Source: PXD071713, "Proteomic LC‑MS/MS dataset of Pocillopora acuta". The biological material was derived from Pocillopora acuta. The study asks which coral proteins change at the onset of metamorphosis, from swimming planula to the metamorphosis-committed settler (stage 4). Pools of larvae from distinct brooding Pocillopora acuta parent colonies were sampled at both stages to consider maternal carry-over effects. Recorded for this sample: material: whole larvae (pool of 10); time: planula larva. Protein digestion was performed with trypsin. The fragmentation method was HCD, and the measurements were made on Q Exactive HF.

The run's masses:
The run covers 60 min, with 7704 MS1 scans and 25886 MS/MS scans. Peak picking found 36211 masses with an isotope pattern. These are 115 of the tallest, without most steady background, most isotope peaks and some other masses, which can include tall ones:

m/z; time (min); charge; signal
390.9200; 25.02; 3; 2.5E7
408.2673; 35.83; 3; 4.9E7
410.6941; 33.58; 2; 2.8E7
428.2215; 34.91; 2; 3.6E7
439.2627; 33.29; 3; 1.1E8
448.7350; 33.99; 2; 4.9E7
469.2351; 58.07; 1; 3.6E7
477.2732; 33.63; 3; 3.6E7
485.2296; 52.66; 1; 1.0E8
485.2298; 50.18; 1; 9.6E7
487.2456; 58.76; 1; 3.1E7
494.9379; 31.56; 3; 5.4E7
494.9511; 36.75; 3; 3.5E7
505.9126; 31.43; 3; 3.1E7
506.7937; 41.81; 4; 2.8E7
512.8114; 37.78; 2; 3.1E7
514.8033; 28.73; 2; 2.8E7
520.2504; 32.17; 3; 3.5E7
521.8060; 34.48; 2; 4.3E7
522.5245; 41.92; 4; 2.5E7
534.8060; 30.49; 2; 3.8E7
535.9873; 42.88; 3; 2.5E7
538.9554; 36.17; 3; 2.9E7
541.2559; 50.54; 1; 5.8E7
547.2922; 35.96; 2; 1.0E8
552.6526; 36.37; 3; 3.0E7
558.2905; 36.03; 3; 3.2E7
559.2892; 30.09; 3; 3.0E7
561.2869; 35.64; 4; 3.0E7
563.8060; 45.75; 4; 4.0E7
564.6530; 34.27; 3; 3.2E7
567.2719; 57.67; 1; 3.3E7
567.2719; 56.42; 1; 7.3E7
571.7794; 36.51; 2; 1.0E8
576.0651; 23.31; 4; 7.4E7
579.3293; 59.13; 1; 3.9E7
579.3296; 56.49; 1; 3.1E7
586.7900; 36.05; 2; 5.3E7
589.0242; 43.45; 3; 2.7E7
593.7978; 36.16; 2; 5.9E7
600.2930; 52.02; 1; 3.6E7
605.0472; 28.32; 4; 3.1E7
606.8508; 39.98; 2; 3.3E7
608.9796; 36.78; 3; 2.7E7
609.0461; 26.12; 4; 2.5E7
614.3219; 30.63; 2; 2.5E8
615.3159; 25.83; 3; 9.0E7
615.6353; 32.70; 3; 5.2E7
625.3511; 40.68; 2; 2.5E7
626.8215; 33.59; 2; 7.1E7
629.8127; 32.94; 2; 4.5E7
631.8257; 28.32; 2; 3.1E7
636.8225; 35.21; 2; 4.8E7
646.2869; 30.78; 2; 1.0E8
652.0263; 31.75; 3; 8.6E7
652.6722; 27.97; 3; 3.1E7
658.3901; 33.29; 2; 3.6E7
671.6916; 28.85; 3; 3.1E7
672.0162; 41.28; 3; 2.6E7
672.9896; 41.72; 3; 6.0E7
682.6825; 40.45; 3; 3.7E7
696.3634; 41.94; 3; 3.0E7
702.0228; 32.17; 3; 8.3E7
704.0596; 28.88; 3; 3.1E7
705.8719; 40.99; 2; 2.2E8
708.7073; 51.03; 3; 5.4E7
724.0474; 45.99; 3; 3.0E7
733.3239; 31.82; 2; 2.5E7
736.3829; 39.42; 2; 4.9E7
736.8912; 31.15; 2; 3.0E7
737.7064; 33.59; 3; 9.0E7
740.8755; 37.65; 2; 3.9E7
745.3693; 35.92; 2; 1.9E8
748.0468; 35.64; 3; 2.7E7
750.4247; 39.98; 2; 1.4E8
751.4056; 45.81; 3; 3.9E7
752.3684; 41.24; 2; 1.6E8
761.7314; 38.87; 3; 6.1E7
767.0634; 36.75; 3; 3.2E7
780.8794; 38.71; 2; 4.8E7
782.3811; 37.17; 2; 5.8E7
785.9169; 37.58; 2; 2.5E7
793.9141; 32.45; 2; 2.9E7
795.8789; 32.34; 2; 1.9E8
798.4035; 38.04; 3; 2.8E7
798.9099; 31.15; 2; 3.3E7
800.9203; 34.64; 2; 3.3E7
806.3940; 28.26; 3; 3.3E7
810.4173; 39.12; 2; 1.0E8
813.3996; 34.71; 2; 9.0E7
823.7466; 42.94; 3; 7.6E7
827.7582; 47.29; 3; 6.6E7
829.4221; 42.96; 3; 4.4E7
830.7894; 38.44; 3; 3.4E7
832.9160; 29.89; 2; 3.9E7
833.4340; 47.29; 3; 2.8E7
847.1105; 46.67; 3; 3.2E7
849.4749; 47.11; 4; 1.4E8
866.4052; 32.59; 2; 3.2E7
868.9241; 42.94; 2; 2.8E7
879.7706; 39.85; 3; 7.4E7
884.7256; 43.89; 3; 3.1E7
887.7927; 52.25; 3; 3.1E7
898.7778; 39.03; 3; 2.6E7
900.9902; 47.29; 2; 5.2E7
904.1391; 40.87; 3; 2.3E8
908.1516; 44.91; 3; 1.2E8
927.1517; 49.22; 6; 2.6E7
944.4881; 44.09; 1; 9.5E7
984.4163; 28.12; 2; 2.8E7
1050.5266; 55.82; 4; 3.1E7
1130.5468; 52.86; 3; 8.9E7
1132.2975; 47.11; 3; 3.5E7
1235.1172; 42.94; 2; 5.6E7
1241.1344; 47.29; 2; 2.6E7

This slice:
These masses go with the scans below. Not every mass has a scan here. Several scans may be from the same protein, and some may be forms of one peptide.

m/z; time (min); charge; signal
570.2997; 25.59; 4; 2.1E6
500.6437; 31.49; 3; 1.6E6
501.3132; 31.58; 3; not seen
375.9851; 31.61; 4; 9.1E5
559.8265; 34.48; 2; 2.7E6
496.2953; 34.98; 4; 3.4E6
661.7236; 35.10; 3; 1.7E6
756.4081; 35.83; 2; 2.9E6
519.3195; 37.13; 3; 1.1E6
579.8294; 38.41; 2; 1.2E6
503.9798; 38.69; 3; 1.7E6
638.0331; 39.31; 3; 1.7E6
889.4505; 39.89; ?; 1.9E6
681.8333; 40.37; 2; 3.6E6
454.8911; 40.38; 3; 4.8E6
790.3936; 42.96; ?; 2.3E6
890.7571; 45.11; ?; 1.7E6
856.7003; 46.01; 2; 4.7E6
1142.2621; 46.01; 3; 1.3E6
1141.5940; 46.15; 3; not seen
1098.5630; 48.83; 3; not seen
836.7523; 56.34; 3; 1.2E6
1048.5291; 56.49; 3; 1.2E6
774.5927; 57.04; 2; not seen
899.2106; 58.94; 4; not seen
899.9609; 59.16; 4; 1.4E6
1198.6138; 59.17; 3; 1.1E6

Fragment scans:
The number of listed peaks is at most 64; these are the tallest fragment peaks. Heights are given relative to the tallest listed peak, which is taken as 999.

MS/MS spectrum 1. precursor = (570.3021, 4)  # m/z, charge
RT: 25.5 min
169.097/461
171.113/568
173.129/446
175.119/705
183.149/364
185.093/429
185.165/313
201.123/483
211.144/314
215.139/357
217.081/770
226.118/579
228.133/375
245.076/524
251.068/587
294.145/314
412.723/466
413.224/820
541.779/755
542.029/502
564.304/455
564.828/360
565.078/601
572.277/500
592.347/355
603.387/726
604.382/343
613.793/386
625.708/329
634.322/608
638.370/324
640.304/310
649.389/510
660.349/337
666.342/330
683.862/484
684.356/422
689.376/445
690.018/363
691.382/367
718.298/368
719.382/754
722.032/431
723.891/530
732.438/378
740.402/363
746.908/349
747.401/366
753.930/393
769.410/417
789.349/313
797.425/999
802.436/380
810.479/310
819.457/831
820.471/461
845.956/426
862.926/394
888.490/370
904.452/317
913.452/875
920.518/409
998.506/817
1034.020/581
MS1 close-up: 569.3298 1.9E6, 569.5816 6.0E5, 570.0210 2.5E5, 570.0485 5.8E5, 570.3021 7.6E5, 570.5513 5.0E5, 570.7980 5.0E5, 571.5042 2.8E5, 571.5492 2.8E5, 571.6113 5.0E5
Annotation:
y5 603.387
y6 +E 732.438
y7 +S 819.457
y8 +T 920.518
y15++ 862.926
y16++ +T 913.452
y18++ +GL 998.506
y19++ +A 1034.020
y20+++ +P 722.032
y20++++ 541.779
b2 +IP 211.144
b11++ 564.304
y7-NH3 802.436
y16-H2O++ 904.452
a2 183.149
PAG internal 226.118
y20++++ iso1 542.029
Candidate: IPAGLTSDRLCETTSENTLKK with an M+1 precursor
Match probability: 90%
Next best: none in contention

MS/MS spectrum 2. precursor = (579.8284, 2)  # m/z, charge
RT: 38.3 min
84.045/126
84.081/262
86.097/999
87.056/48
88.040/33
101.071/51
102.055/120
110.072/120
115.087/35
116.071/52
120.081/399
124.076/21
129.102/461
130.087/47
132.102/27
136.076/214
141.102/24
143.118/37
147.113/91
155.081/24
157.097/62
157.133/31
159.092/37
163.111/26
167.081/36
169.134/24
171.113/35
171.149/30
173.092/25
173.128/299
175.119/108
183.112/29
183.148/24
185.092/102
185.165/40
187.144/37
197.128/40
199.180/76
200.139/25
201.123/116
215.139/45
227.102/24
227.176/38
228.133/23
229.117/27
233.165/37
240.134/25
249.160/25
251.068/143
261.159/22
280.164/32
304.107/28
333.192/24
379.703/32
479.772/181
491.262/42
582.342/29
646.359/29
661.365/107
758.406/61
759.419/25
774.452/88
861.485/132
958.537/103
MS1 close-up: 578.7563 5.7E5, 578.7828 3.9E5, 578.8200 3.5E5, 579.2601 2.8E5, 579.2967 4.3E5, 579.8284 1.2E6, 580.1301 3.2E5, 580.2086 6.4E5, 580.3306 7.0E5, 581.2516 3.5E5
Annotation:
y1 +K 147.113
y2 +W 333.192
y4 +GT 491.262
y6 +GL 661.365
y7 +L 774.452
y8 +S 861.485
y9 +P 958.537
y9++ 479.772
b2 +SI 201.123
y1-H2O 129.102
y1-NH3 130.087
b2-H2O 183.112
b3-H2O 280.164
a2 173.128
LG-CO internal 143.118
PS-CO internal 157.097
PS-H2O internal 167.081
LG internal 171.113
PS internal 185.092
GLG internal 228.133
immonium K-NH3 84.081
immonium L/I 86.097
immonium W 159.092
Candidate: SIPSLGLGTWK
Match probability: 99%
Next best: none in contention

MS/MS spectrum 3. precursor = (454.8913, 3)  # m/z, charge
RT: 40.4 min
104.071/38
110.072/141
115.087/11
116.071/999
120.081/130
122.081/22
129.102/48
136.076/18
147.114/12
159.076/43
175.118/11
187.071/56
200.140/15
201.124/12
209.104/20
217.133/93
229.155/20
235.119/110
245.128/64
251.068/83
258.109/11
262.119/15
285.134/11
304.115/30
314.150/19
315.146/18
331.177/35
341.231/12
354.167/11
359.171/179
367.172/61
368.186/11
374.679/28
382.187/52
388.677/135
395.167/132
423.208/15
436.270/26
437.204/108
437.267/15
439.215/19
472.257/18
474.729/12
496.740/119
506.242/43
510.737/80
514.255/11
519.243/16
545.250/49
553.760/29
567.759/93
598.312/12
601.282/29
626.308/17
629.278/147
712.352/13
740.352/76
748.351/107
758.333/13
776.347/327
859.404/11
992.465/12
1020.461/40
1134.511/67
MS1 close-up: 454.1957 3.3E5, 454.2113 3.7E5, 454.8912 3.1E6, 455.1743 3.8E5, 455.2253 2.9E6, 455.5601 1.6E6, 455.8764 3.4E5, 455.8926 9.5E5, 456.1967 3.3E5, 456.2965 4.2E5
Annotation:
y1 +P 116.071
y2 +I 229.155
b2 +DA 187.071
b3 +A 258.109
b4 +H 395.167
b6 +PH 629.278
b6++ 315.146
b7 +F 776.347
b7++ 388.677
b8++ +P 437.204
b9 +F 1020.461
b9++ 510.737
b10 +N 1134.511
b10++ 567.759
y4-H2O 472.257
b7-H2O 758.333
a2 159.076
a4 367.172
a6 601.282
a7 748.351
AH internal 209.104
FP-CO internal 217.133
HP internal 235.119
FP internal 245.128
FN internal 262.119
HF internal 285.134
PFN internal 359.171
PHF internal 382.187
FPFN internal 506.242
HPHF internal 519.243
PHFPF internal 626.308
PHFPFN internal 740.352
immonium H 110.072
immonium F 120.081
Candidate: DAAHPHFPFNIP
Match probability: 99%
Next best: none in contention

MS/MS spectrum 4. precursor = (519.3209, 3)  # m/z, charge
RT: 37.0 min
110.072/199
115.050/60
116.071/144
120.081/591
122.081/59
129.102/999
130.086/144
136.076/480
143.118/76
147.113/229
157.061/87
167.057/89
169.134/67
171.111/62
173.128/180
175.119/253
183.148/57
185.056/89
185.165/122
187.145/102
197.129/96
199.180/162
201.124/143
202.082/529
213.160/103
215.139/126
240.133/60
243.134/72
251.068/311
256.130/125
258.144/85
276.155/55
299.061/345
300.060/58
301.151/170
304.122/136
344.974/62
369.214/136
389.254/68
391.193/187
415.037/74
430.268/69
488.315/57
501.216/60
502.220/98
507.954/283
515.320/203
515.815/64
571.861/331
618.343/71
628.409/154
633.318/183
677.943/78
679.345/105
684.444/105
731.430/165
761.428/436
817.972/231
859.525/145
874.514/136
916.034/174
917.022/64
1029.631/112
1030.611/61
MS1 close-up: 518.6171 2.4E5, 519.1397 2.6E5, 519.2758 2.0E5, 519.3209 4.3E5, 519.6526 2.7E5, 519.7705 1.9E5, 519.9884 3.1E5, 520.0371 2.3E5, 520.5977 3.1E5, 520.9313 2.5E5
Annotation:
y1 +K 147.113
y2 +E 276.155
y5 +QTL 618.343
y6 +L 731.430
y7 +K 859.525
y7++ 430.268
y9 +GL 1029.631
y9++ 515.320
y10++ +L 571.861
y11++ +L 628.409
y12++ +V 677.943
b2 +SN 202.082
b3 +V 301.151
y1-H2O 129.102
y1-NH3 130.086
y2-H2O 258.144
b2-NH3 185.056
Candidate: SNVLLGLKLQTLEK
Match probability: 99%
Next best: none in contention

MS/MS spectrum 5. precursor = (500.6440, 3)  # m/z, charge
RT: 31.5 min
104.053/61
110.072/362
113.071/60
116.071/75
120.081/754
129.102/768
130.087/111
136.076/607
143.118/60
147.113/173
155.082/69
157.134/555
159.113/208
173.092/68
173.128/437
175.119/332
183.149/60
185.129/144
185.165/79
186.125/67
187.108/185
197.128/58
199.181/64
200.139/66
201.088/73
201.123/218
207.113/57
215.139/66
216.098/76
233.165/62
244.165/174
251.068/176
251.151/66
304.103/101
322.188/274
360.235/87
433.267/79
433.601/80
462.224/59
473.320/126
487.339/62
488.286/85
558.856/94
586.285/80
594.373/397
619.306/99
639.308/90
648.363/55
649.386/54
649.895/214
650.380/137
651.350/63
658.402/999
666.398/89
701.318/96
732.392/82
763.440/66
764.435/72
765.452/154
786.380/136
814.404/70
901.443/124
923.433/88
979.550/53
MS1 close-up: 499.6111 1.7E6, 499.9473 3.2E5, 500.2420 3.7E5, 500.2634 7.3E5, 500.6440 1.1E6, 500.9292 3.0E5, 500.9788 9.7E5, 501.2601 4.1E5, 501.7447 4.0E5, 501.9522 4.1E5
Annotation:
y1 +R 175.119
y3 +GK 360.235
y4 +I 473.320
y9++ 558.856
y10++ +A 594.373
y11++ +Q 658.402
b2 +AI 185.129
y11-NH3++ 649.895
a2 157.134
NFLI internal 488.286
immonium F 120.081
Candidate: AIQAIRNFLIGKR
Match probability: 99%
Next best: none in contention

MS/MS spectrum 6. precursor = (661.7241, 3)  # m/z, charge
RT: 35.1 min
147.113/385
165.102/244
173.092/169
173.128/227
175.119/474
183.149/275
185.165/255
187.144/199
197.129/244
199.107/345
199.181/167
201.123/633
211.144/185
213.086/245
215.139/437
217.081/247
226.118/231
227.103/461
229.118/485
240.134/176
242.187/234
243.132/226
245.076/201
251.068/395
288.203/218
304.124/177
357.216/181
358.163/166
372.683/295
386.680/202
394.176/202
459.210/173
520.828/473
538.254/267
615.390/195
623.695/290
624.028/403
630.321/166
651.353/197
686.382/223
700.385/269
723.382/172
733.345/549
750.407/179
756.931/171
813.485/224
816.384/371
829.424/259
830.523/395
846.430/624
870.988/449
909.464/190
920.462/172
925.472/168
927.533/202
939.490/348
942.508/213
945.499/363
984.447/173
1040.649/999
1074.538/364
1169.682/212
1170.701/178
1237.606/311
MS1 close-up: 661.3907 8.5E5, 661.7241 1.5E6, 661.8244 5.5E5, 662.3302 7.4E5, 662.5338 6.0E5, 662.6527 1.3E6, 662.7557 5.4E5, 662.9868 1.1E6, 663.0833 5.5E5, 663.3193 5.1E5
Annotation:
y1 +K 147.113
y5 615.390
y7 +SK 830.523
y9 +PL 1040.649
y9++ 520.828
y10 +E 1169.682
y13++ +ETL 756.931
y15++ +DL 870.988
y16+++ +K 623.695
b2 +IK 242.187
b3 +D 357.216
b6 +LET 700.385
b7 +L 813.485
b8 +E 942.508
b8-NH3 925.472
DLE internal 358.163
DLET internal 459.210
y16+++ iso1 624.028
Candidate: IKDLETLEPLSKLQNLK with an M+1 precursor
Match probability: 99%
Next best: none in contention

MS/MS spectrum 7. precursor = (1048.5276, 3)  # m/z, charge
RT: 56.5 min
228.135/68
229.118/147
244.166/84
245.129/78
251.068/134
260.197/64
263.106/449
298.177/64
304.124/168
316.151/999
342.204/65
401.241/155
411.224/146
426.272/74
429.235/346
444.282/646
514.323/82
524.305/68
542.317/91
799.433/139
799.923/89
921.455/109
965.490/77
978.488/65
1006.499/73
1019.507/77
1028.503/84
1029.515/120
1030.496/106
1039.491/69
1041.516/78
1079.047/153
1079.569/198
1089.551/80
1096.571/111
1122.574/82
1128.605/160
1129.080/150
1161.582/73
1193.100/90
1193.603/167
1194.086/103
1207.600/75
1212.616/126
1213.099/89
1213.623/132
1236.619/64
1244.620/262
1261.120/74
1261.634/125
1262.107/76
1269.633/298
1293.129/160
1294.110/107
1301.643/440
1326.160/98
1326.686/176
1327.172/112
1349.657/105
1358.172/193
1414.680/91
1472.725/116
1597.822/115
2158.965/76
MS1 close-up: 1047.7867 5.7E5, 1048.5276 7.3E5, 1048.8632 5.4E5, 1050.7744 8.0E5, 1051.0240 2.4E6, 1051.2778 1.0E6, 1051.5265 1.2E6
Annotation:
y2 +LK 260.197
y4 +PS 444.282
y13 1597.822
y13++ 799.433
y15++ +ED 921.455
y18++ +TTI 1079.047
y19++ +V 1128.605
y20++ +E 1193.100
y21++ +C 1244.620
y22++ +N 1301.643
y23++ +L 1358.172
b3 +SLD 316.151
b4 +L 429.235
b5 +L 542.317
b22++ 1294.110
y4-H2O 426.272
y11-NH3 1261.634
y17-H2O++ 1019.507
y21-CH4SO++ 1212.616
y22-CH4SO++ 1269.633
y22-NH3++ 1293.129
y23-NH3++ 1349.657
b4-H2O 411.224
b5-H2O 524.305
b13-NH3 1414.680
a4 401.241
a5 514.323
LN internal 228.135
LD internal 229.118
IPS internal 298.177
LDL internal 342.204
y20++ iso1 1193.603
Candidate: SLDLLNCEVTTIEDYRAEIFNM[+15.9949]IPSLK
Match probability: 90%
Next best: none in contention

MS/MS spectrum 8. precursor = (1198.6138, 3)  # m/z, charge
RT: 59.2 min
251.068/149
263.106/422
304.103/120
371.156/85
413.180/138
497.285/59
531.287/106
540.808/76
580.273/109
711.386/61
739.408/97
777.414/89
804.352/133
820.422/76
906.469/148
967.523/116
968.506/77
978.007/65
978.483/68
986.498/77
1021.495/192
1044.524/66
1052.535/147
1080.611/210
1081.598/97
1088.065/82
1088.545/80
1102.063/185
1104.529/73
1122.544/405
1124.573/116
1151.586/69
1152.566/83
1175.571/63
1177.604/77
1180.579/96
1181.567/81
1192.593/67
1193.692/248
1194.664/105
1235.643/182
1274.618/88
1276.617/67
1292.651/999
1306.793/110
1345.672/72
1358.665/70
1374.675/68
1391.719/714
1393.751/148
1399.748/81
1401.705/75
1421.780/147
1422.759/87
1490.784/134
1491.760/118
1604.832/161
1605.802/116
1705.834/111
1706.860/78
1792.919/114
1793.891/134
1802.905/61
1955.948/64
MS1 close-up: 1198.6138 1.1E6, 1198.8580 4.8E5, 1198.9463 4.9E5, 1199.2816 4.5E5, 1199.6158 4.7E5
Annotation:
y4 531.287
y6 +FV 777.414
y7 +E 906.469
y8 +D 1021.495
y9 +T 1122.544
y10 +L 1235.643
y11 +G 1292.651
y12 +V 1391.719
y13 +V 1490.784
y14 +N 1604.832
y16 +ST 1792.919
y17 +Y 1955.948
y17++ 978.483
b4 497.285
b6 +EI 739.408
b8 +VE 967.523
b9 +L 1080.611
b9++ 540.808
b10 +I 1193.692
b11 +L 1306.793
b12 +D 1421.780
b18++ 1052.535
b19++ +V 1102.063
b20++ +V 1151.586
y9-H2O 1104.529
y11-H2O 1274.618
y12-NH3 1374.675
b17-H2O++ 986.498
prec-H2O+++ 1192.593
Candidate: RKPDEIVELILDNCYSTNVVGLTDEFVNLER
Match probability: 90%
Next best: none in contention

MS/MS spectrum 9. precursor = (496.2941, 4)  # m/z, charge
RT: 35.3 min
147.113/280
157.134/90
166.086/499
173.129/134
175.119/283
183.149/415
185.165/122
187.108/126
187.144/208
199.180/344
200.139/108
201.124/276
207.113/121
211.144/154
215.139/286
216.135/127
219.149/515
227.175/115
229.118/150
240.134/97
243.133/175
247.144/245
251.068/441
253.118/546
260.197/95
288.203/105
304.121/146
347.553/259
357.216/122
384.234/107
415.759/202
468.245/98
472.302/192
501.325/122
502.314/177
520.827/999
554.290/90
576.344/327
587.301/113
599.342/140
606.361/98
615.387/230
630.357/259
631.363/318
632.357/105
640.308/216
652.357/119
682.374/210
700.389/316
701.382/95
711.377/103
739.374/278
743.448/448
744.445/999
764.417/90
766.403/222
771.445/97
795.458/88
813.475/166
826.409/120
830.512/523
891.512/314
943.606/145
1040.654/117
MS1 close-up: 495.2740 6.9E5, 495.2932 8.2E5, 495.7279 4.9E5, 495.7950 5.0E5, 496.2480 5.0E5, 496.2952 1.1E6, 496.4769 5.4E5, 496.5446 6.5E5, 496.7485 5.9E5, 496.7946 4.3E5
Annotation:
y1 +K 147.113
y2 +L 260.197
y5 +LQN 615.387
y7 +SK 830.512
y7++ 415.759
y8 +L 943.606
y8++ 472.302
y9 +P 1040.654
y9++ 520.827
y9+++ 347.553
b3 +IKD 357.216
b5 +LE 599.342
b6 +T 700.389
b7 +L 813.475
y10-H2O++ 576.344
b6-H2O 682.374
b7-H2O 795.458
Candidate: IKDLETLEPLSKLQNLK
Match probability: 99%
Next best: none in contention

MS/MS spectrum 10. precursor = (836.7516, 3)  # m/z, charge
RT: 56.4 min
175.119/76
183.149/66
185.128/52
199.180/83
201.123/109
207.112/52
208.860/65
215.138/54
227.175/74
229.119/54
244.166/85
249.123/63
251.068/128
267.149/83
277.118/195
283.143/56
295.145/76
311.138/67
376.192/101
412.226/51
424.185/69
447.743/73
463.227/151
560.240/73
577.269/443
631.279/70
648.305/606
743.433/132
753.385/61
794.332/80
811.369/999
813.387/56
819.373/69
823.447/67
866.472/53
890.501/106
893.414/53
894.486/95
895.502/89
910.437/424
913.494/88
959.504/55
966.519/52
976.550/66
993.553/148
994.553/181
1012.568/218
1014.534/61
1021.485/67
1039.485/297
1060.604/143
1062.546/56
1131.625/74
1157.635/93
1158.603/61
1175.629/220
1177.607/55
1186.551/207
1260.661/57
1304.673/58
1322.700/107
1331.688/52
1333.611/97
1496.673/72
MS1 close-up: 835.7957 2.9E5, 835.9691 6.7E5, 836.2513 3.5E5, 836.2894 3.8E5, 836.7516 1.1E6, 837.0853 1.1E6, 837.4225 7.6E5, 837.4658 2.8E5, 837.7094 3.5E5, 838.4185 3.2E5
Annotation:
y1 +R 175.119
y4 +GSG 376.192
y5 +S 463.227
y6 +N 577.269
y7 +A 648.305
y8 +Y 811.369
y9 +V 910.437
y10 +E 1039.485
y11 +F 1186.551
y12 +F 1333.611
y13 +Y 1496.673
b2 +LL 227.175
b9 913.494
b10 +V 1012.568
b11 +Y 1175.629
b12 +F 1322.700
y6-NH3 560.240
y7-NH3 631.279
y8-NH3 794.332
y9-NH3 893.414
b10-H2O 994.553
b11-H2O 1157.635
b11-NH3 1158.603
b12-H2O 1304.673
a2 199.180
LA internal 185.128
TV internal 201.123
LT internal 215.138
EV internal 229.119
FE-CO internal 249.123
FF-CO internal 267.149
FE internal 277.118
YF-CO internal 283.143
FF internal 295.145
YF internal 311.138
FFE internal 424.185
Candidate: LLTGLAQDTVYFFEVYANSGSGR
Match probability: 99%
Next best: none in contention

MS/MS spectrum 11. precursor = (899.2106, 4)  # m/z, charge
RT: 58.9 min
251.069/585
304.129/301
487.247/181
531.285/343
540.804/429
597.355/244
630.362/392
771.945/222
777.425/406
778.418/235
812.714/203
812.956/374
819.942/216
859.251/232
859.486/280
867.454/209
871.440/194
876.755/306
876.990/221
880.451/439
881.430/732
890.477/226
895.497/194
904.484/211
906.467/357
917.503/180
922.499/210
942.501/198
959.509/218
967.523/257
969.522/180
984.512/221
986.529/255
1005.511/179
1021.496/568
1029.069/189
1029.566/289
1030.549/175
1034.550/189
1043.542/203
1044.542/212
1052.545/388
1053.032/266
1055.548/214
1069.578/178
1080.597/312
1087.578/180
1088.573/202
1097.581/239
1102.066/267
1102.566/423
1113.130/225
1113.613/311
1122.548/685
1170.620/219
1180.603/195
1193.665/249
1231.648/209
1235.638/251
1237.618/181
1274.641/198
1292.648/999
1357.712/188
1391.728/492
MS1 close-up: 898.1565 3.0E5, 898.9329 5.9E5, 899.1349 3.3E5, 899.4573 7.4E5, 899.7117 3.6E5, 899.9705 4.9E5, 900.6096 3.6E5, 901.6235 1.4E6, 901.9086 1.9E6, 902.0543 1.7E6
The same neutral mass as scan 8, at another charge and at about the same time. Shared peaks include scan 8's y4, y6, y7, y8, y9, y10, y11 and y12.
Annotation:
y4 531.285
y5 +V 630.362
y6 +F 777.425
y7 +E 906.467
y8 +D 1021.496
y9 +T 1122.548
y10 +L 1235.638
y11 +G 1292.648
y12 +V 1391.728
b8 967.523
b9 +L 1080.597
b9++ 540.804
b10++ +I 597.355
b14++ 819.942
b19++ 1102.066
y11-H2O 1274.641
b19++ iso1 1102.566
Candidate: RKPDEIVELILDNCYSTNVVGLTDEFVNLER
Match probability: 90%
Next best: none in contention

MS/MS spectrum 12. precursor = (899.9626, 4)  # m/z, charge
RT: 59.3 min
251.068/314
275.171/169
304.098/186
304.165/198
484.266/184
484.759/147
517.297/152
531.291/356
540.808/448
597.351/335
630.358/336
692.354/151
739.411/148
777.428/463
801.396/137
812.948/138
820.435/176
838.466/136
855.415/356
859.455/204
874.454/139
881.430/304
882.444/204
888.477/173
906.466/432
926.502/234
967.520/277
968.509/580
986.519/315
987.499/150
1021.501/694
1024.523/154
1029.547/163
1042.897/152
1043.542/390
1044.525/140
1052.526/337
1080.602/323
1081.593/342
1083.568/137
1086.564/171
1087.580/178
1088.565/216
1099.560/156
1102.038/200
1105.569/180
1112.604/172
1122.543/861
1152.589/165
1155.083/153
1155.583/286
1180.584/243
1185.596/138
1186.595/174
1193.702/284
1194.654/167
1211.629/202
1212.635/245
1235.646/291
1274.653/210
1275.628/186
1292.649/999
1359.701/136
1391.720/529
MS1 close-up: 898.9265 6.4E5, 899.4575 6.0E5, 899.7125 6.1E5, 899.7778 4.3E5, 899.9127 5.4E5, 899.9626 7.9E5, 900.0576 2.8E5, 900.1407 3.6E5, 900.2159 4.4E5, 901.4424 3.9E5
Annotation:
y2 +ER 304.165
y4 +NL 531.291
y5 +V 630.358
y6 +F 777.428
y7 +E 906.466
y8 +D 1021.501
y9 +T 1122.543
y10 +L 1235.646
y11 +G 1292.649
y12 +V 1391.720
b6 739.411
b7 +V 838.466
b8 +E 967.520
b8++ 484.266
b9 +L 1080.602
b9++ 540.808
b10 +I 1193.702
b10++ 597.351
b18++ 1052.526
y11-H2O 1274.653
y11-NH3 1275.628
Candidate: RKPDEIVELILDNCYSTNVVGLTDEFVNLER with an M+3 precursor
Match probability: 85%
Next best: none in contention

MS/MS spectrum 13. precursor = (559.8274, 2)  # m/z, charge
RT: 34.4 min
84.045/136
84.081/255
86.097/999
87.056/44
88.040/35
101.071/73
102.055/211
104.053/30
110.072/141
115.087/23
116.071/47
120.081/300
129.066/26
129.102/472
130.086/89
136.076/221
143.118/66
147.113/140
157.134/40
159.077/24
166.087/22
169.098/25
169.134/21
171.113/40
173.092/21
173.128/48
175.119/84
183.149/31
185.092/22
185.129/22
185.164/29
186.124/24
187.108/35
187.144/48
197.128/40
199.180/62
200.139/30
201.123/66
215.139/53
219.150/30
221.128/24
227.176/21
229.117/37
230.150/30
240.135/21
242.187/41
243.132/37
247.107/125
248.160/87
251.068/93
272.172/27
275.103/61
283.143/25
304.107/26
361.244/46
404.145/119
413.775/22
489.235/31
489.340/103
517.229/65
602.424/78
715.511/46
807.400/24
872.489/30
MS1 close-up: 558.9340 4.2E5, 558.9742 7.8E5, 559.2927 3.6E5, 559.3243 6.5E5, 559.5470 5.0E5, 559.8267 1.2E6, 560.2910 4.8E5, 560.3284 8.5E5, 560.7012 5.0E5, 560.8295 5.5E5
Annotation:
y1 +K 147.113
y2 +T 248.160
y3 +I 361.244
y4 +K 489.340
y5 +I 602.424
y6 +L 715.511
b2 +[-17.0265]-QY 275.103
b3 +E 404.145
b4 +L 517.229
y1-H2O 129.102
y1-NH3 130.086
y2-H2O 230.150
y7-H2O++ 413.775
a1 84.045
a2 247.107
a4 489.235
IT-CO internal 187.144
IT-H2O internal 197.128
LI-CO internal 199.180
IT internal 215.139
LI internal 227.176
IK internal 242.187
EL internal 243.132
immonium K-NH3 84.081
immonium L/I 86.097
immonium Q 101.071
immonium E 102.055
immonium Y 136.076
Candidate: [-17.0265]-QYELIKITK
Match probability: 99%
Next best: none in contention

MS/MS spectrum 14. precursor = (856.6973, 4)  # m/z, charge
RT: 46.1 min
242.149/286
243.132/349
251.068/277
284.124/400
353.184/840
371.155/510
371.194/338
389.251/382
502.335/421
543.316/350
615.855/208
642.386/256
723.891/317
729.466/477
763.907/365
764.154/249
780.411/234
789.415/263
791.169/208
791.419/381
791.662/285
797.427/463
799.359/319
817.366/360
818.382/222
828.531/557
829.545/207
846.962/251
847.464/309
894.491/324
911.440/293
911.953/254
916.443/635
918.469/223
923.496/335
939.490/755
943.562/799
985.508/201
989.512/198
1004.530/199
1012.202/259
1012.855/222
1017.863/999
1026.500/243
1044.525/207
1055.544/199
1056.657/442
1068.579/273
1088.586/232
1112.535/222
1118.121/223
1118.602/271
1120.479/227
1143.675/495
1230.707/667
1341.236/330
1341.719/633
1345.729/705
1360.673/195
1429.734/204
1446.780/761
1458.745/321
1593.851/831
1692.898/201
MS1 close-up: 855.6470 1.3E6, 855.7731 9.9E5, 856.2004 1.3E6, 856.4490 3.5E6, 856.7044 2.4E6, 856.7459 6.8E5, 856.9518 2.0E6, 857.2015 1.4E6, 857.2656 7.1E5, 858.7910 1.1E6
Annotation:
y3 +NKK 389.251
y4 +L 502.335
y6 +NI 729.466
y7 +V 828.531
y8 +D 943.562
y9 +L 1056.657
y10 +S 1143.675
y11 +S 1230.707
y11++ 615.855
y12 +D 1345.729
y13 +T 1446.780
y13++ 723.891
y14 +F 1593.851
y14++ 797.427
y15 +V 1692.898
y15++ 846.962
y18++ +DSL 1004.530
y19++ +K 1068.579
y20++ +V 1118.121
y24++ 1341.236
y24+++ 894.491
y25+++ +S 923.496
y27+++ +GE 985.508
y28+++ +P 1017.863
b2 +EI 243.132
b3 +Q 371.194
y13-NH3 1429.734
b3-H2O 353.184
IQ internal 242.149
PGE internal 284.124
PGES internal 371.155
y15++ iso1 847.464
Candidate: EIQPGESPYSVVKDSLVFTDSSLDVNILNKK with an M+2 precursor
Match probability: 99%
Next best: none in contention

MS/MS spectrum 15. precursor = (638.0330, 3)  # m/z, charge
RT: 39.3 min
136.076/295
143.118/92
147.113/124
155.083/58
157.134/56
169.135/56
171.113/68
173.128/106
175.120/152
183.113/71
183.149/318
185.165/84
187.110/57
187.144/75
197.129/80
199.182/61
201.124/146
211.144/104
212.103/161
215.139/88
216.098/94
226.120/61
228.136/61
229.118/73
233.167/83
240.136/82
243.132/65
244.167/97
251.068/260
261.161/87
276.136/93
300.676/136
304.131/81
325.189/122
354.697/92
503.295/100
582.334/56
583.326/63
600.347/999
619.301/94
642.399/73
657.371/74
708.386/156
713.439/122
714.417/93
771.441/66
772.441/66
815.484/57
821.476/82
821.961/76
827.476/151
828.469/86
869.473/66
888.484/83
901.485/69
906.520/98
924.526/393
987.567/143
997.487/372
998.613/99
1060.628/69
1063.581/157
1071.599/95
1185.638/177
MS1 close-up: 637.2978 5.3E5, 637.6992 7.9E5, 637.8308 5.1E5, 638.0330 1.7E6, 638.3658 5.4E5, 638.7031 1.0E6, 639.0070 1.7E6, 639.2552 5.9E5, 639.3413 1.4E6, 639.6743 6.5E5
Annotation:
y1 +R 175.120
y4 +NLT 503.295
y5 +P 600.347
y5++ 300.676
y6 +L 713.439
y7 +N 827.476
y8 +P 924.526
y9 +F 1071.599
y10 +N 1185.638
y11++ +K 657.371
y16++ 906.520
b9 987.567
y5-H2O 582.334
y5-NH3 583.326
PNL internal 325.189
Candidate: VGLTNLKNFPNLPNLTR with an M+1 precursor
Match probability: 98%
Next best: none in contention

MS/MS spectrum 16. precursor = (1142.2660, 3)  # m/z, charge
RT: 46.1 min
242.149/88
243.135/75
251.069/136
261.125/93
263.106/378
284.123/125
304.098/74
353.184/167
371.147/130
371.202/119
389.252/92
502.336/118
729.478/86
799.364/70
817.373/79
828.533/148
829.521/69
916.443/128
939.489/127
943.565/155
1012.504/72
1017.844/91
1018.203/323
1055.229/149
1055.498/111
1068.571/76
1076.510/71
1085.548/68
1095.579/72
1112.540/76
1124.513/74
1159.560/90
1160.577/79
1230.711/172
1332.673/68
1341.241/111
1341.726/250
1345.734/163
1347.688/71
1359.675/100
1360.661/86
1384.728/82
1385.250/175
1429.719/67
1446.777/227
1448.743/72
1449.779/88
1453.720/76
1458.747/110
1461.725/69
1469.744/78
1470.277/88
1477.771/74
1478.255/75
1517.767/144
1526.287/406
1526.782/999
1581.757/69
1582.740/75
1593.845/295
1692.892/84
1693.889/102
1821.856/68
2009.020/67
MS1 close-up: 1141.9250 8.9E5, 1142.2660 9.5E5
Annotation:
y3 +NKK 389.252
y4 +L 502.336
y7 +VNI 828.533
y8 +D 943.565
y11 +SSL 1230.711
y12 +D 1345.734
y13 +T 1446.777
y14 +F 1593.845
y15 +V 1692.892
y19++ 1068.571
y24++ 1341.241
y25++ +S 1384.728
y27++ +GE 1477.771
y28++ +P 1526.287
b2 +EI 243.135
y28-NH3++ 1517.767
b3-H2O 353.184
PGE internal 284.123
y28++ iso1 1526.782
y15 iso1 1693.889
Candidate: EIQPGESPYSVVKDSLVFTDSSLDVNILNKK with an M+3 precursor
Match probability: 99%
Next best: none in contention

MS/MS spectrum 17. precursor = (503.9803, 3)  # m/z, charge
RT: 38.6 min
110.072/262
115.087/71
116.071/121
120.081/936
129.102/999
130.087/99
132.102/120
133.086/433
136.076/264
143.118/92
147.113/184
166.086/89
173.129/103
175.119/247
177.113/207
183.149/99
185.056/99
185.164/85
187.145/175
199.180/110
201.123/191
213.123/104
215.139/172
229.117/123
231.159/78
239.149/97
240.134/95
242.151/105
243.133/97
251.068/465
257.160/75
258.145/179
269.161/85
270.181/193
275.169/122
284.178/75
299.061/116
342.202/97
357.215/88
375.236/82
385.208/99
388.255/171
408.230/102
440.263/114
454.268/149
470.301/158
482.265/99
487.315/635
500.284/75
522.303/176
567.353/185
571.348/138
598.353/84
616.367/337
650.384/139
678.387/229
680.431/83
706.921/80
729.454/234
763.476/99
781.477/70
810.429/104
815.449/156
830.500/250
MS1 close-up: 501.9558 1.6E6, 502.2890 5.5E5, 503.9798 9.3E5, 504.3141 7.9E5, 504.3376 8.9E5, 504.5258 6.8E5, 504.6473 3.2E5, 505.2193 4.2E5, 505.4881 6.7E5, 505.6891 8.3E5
Annotation:
y1 +K 147.113
y2 +Q 275.169
y3 +L 388.255
y4 +V 487.315
y5 +E 616.367
y6 +L 729.454
y7 +T 830.500
b3 +LKD 357.215
b4 +L 470.301
b5 +P 567.353
b5++ 284.178
b6 +I 680.431
b7 +T 781.477
y1-H2O 129.102
y1-NH3 130.087
y2-H2O 257.160
y2-NH3 258.145
y5-H2O 598.353
b7-H2O 763.476
LEV internal 342.202
KDLP internal 454.268
Candidate: LKDLPITLEVLQK
Match probability: 99%
Next best: none in contention

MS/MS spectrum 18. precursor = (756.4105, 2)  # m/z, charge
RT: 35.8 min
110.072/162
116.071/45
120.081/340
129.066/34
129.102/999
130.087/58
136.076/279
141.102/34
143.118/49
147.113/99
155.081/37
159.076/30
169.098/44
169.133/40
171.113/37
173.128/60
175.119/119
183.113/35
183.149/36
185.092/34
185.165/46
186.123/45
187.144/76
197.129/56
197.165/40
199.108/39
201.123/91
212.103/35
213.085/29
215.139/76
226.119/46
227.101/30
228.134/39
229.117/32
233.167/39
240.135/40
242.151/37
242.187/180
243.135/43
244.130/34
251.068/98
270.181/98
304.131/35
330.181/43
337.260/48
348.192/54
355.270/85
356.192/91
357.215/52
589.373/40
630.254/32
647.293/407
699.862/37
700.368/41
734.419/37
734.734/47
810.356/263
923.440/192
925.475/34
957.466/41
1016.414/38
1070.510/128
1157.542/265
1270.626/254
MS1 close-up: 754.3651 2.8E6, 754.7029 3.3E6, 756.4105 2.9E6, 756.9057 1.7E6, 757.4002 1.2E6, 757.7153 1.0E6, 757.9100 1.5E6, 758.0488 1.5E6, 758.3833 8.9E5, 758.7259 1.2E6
Annotation:
y1 +K 147.113
y3 +NS 348.192
y5 +KL 589.373
y12++ 699.862
b2 +LS 201.123
b7 810.356
b8 +I 923.440
y1-H2O 129.102
y1-NH3 130.087
y3-H2O 330.181
b2-H2O 183.113
b3-H2O 240.135
a2 173.128
IKL internal 355.270
immonium Y 136.076
y12++ iso1 700.368
Candidate: LSGEM[+15.9949]IYIKLNSK
Match probability: 99%
Next best: none in contention

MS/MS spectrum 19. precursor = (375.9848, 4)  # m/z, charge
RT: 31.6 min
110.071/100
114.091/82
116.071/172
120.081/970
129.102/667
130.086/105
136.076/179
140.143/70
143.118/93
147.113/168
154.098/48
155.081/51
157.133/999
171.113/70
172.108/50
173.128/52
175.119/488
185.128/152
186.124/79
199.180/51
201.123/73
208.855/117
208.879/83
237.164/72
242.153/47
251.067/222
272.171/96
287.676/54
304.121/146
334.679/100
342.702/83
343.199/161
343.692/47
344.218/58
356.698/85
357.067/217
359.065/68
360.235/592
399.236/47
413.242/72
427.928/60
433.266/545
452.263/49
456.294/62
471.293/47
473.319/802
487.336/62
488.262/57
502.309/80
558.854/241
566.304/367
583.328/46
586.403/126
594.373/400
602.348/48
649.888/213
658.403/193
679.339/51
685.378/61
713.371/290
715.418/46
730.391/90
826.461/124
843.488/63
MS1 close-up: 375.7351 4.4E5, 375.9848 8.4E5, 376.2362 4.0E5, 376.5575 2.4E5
Annotation:
y1 +R 175.119
y3 +GK 360.235
y4 +I 473.319
y4++ 237.164
y5 +L 586.403
y8++ +RNF 502.309
y9++ +I 558.854
y10++ +A 594.373
y11++ +Q 658.403
b2 +AI 185.128
y3-NH3++ 172.108
y4-NH3 456.294
y11-NH3++ 649.888
a2 157.133
IG-CO internal 143.118
IG internal 171.113
GK internal 186.124
immonium F 120.081
Candidate: AIQAIRNFLIGKR with an M+1 precursor
Match probability: 99%
Next best: none in contention

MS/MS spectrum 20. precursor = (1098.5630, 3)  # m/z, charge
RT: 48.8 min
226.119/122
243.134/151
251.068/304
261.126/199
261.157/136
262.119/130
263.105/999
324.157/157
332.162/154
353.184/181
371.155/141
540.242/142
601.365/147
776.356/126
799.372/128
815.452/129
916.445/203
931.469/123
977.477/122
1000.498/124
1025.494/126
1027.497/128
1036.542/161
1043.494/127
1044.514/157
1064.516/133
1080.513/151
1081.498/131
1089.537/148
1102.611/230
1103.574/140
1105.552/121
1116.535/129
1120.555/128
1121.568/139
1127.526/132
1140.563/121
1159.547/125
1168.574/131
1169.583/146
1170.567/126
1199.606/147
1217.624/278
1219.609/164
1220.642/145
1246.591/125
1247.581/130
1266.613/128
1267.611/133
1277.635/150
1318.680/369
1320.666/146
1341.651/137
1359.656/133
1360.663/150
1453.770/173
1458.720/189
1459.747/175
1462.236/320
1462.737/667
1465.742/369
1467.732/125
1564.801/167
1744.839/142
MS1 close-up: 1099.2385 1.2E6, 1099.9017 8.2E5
Annotation:
y2 +NK 261.157
y5 +NIL 601.365
y7 +DV 815.452
y10 +SSL 1102.611
y11 +D 1217.624
y12 +T 1318.680
y13 +F 1465.742
y14 +V 1564.801
y20++ 1103.574
y24++ 1320.666
y27++ +PGE 1462.236
b2 +EI 243.134
y11-H2O 1199.606
y17-H2O++ 931.469
b3-H2O 353.184
PGES internal 371.155
y27++ iso1 1462.737
Candidate: EIQPGESPYSVVKDSLVFTDSSLDVNILNK
Match probability: 90%
Next best: none in contention

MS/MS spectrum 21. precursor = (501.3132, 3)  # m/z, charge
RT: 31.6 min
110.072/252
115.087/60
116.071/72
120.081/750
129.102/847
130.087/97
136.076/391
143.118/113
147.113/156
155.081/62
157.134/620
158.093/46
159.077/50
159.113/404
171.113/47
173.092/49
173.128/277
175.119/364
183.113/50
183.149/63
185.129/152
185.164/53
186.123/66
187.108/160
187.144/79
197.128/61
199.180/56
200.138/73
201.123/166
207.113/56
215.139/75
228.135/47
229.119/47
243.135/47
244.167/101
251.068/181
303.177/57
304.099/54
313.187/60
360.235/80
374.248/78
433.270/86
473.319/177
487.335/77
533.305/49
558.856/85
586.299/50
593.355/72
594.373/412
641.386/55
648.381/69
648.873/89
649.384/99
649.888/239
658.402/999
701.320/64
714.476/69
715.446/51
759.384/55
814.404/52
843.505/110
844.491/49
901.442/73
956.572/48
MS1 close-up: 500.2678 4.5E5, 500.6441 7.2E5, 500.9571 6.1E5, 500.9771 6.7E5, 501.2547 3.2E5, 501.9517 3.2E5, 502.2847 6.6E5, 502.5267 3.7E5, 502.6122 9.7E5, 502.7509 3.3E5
Annotation:
y1 +R 175.119
y3 +GK 360.235
y4 +I 473.319
y9++ 558.856
y10++ +A 594.373
y11++ +Q 658.402
b2 +AI 185.129
b3 +Q 313.187
y1-NH3 158.093
y11-NH3++ 649.888
a2 157.134
IG-CO internal 143.118
IG internal 171.113
GK internal 186.123
immonium F 120.081
Candidate: AIQAIRNFLIGKR with an M+2 precursor
Match probability: 99%
Next best: none in contention

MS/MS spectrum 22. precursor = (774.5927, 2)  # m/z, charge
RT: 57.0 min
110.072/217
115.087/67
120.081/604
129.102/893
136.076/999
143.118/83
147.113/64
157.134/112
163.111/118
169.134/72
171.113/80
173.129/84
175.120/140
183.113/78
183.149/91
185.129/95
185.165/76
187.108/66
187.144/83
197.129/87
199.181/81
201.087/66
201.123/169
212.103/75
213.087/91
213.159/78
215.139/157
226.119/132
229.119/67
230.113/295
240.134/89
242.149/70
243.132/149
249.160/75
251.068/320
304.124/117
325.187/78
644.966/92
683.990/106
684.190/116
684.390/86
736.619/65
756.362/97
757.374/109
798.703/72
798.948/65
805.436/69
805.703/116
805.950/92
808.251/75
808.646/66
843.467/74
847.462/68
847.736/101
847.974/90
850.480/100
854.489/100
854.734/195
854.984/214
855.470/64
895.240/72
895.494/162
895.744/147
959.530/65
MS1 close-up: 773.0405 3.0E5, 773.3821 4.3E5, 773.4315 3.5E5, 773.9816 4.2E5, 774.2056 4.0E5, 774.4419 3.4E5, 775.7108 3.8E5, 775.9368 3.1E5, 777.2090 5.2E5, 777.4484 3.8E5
Annotation: -
Candidate: unassigned

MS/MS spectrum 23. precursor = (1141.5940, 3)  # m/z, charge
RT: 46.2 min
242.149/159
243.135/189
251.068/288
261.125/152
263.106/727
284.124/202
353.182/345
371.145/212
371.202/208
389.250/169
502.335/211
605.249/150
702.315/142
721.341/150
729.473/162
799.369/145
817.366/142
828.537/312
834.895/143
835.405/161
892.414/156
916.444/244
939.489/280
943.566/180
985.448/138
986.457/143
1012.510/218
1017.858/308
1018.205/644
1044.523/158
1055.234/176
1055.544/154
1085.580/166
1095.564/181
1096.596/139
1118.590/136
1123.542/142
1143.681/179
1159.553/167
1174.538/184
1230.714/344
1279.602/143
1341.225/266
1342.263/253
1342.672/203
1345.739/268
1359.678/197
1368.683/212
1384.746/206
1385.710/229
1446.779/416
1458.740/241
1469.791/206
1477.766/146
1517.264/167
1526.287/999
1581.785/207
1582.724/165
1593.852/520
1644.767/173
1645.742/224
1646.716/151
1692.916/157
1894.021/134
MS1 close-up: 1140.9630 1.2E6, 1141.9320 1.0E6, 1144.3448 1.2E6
Annotation:
y3 +NKK 389.250
y4 +L 502.335
y6 +NI 729.473
y7 +V 828.537
y8 +D 943.566
y10 +SL 1143.681
y11 +S 1230.714
y12 +D 1345.739
y13 +T 1446.779
y14 +F 1593.852
y15 +V 1692.916
y24++ 1341.225
y25++ +S 1384.746
y27++ +GE 1477.766
y28++ +P 1526.287
b2 +EI 243.135
b28++ 1517.264
b3-H2O 353.182
PGE internal 284.124
Candidate: EIQPGESPYSVVKDSLVFTDSSLDVNILNKK with an M+1 precursor
Match probability: 98%
Next best: none in contention

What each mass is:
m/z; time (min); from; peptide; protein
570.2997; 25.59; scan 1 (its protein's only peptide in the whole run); IPAGLTSDRLCETTSENTLKK with an M+1 precursor; Galectin (A0A5H2QI57) (rests on one peptide)
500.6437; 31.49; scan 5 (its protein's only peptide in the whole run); AIQAIRNFLIGKR; NADH dehydrogenase [ubiquinone] 1 alpha subcomplex subunit 7 (A0AAU9XRU3) (rests on one peptide)
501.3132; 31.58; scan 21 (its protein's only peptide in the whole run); AIQAIRNFLIGKR with an M+2 precursor; NADH dehydrogenase [ubiquinone] 1 alpha subcomplex subunit 7 (A0AAU9XRU3) (rests on one peptide)
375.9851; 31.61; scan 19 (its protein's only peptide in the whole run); AIQAIRNFLIGKR with an M+1 precursor; NADH dehydrogenase [ubiquinone] 1 alpha subcomplex subunit 7 (A0AAU9XRU3) (rests on one peptide)
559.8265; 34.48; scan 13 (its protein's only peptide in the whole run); [-17.0265]-QYELIKITK; Galectin (A0A5H2QI57) (rests on one peptide)
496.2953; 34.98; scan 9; IKDLETLEPLSKLQNLK; Uncharacterized protein (A0AAU9W6Y0)
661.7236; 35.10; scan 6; IKDLETLEPLSKLQNLK with an M+1 precursor; Uncharacterized protein (A0AAU9W6Y0)
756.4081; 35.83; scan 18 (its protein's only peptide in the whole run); LSGEM[+15.9949]IYIKLNSK; Aminopeptidase (A0A3M6V5G3) (rests on one peptide)
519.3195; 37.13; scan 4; SNVLLGLKLQTLEK; Glucosidase II subunit alpha (A0A3M6TBU7)
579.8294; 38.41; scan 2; SIPSLGLGTWK; NADP-dependent oxidoreductase domain-containing protein (A0A3M6TF91)
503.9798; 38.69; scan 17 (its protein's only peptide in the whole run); LKDLPITLEVLQK; Transcription elongation factor (A0A3M6UJT7) (rests on one peptide)
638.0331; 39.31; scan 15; VGLTNLKNFPNLPNLTR with an M+1 precursor; Uncharacterized protein (A0AAU9W6Y0)
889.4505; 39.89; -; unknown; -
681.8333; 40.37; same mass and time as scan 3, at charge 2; DAAHPHFPFNIP; NADP-dependent oxidoreductase domain-containing protein (A0A3M6TF91)
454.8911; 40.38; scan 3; DAAHPHFPFNIP; NADP-dependent oxidoreductase domain-containing protein (A0A3M6TF91)
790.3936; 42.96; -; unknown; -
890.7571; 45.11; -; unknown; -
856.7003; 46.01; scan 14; EIQPGESPYSVVKDSLVFTDSSLDVNILNKK with an M+2 precursor; Glucosidase II subunit alpha (A0A3M6TBU7)
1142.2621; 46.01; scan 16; EIQPGESPYSVVKDSLVFTDSSLDVNILNKK with an M+3 precursor; Glucosidase II subunit alpha (A0A3M6TBU7)
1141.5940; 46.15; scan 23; EIQPGESPYSVVKDSLVFTDSSLDVNILNKK with an M+1 precursor; Glucosidase II subunit alpha (A0A3M6TBU7)
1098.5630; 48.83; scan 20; EIQPGESPYSVVKDSLVFTDSSLDVNILNK; Glucosidase II subunit alpha (A0A3M6TBU7)
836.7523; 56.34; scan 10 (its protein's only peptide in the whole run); LLTGLAQDTVYFFEVYANSGSGR; Sortilin-related receptor (A0AAU9WHT0) (rests on one peptide)
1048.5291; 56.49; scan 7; SLDLLNCEVTTIEDYRAEIFNM[+15.9949]IPSLK; Uncharacterized protein (A0AAU9W6Y0)
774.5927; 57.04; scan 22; unknown; -
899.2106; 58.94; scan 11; RKPDEIVELILDNCYSTNVVGLTDEFVNLER; Uncharacterized protein (A0AAU9W6Y0)
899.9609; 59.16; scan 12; RKPDEIVELILDNCYSTNVVGLTDEFVNLER with an M+3 precursor; Uncharacterized protein (A0AAU9W6Y0)
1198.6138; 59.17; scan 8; RKPDEIVELILDNCYSTNVVGLTDEFVNLER; Uncharacterized protein (A0AAU9W6Y0)

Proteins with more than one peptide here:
- Scans 1 and 13: 2 peptides of Galectin (A0A5H2QI57, Pocillopora damicornis). These scans cover residues 178-186 and 200-220 of its 293 residues.
- Scans 2 and 3: 2 peptides of NADP-dependent oxidoreductase domain-containing protein (pdam_00002273, A0A3M6TF91, Pocillopora damicornis). These scans cover residues 11-21 and 309-320 of its 321 residues.
- Scans 4, 14, 16, 20 and 23: 3 peptides of Glucosidase II subunit alpha (pdam_00017684, A0A3M6TBU7, Pocillopora damicornis). These scans cover residues 88-132 of its 961 residues.
- Scans 6, 7, 8, 9, 11, 12 and 15: 4 peptides of Uncharacterized protein (PMEA_00035379, A0AAU9W6Y0, Pocillopora meandrina). These scans cover residues 47-77, 83-99 and 130-173 of its 325 residues.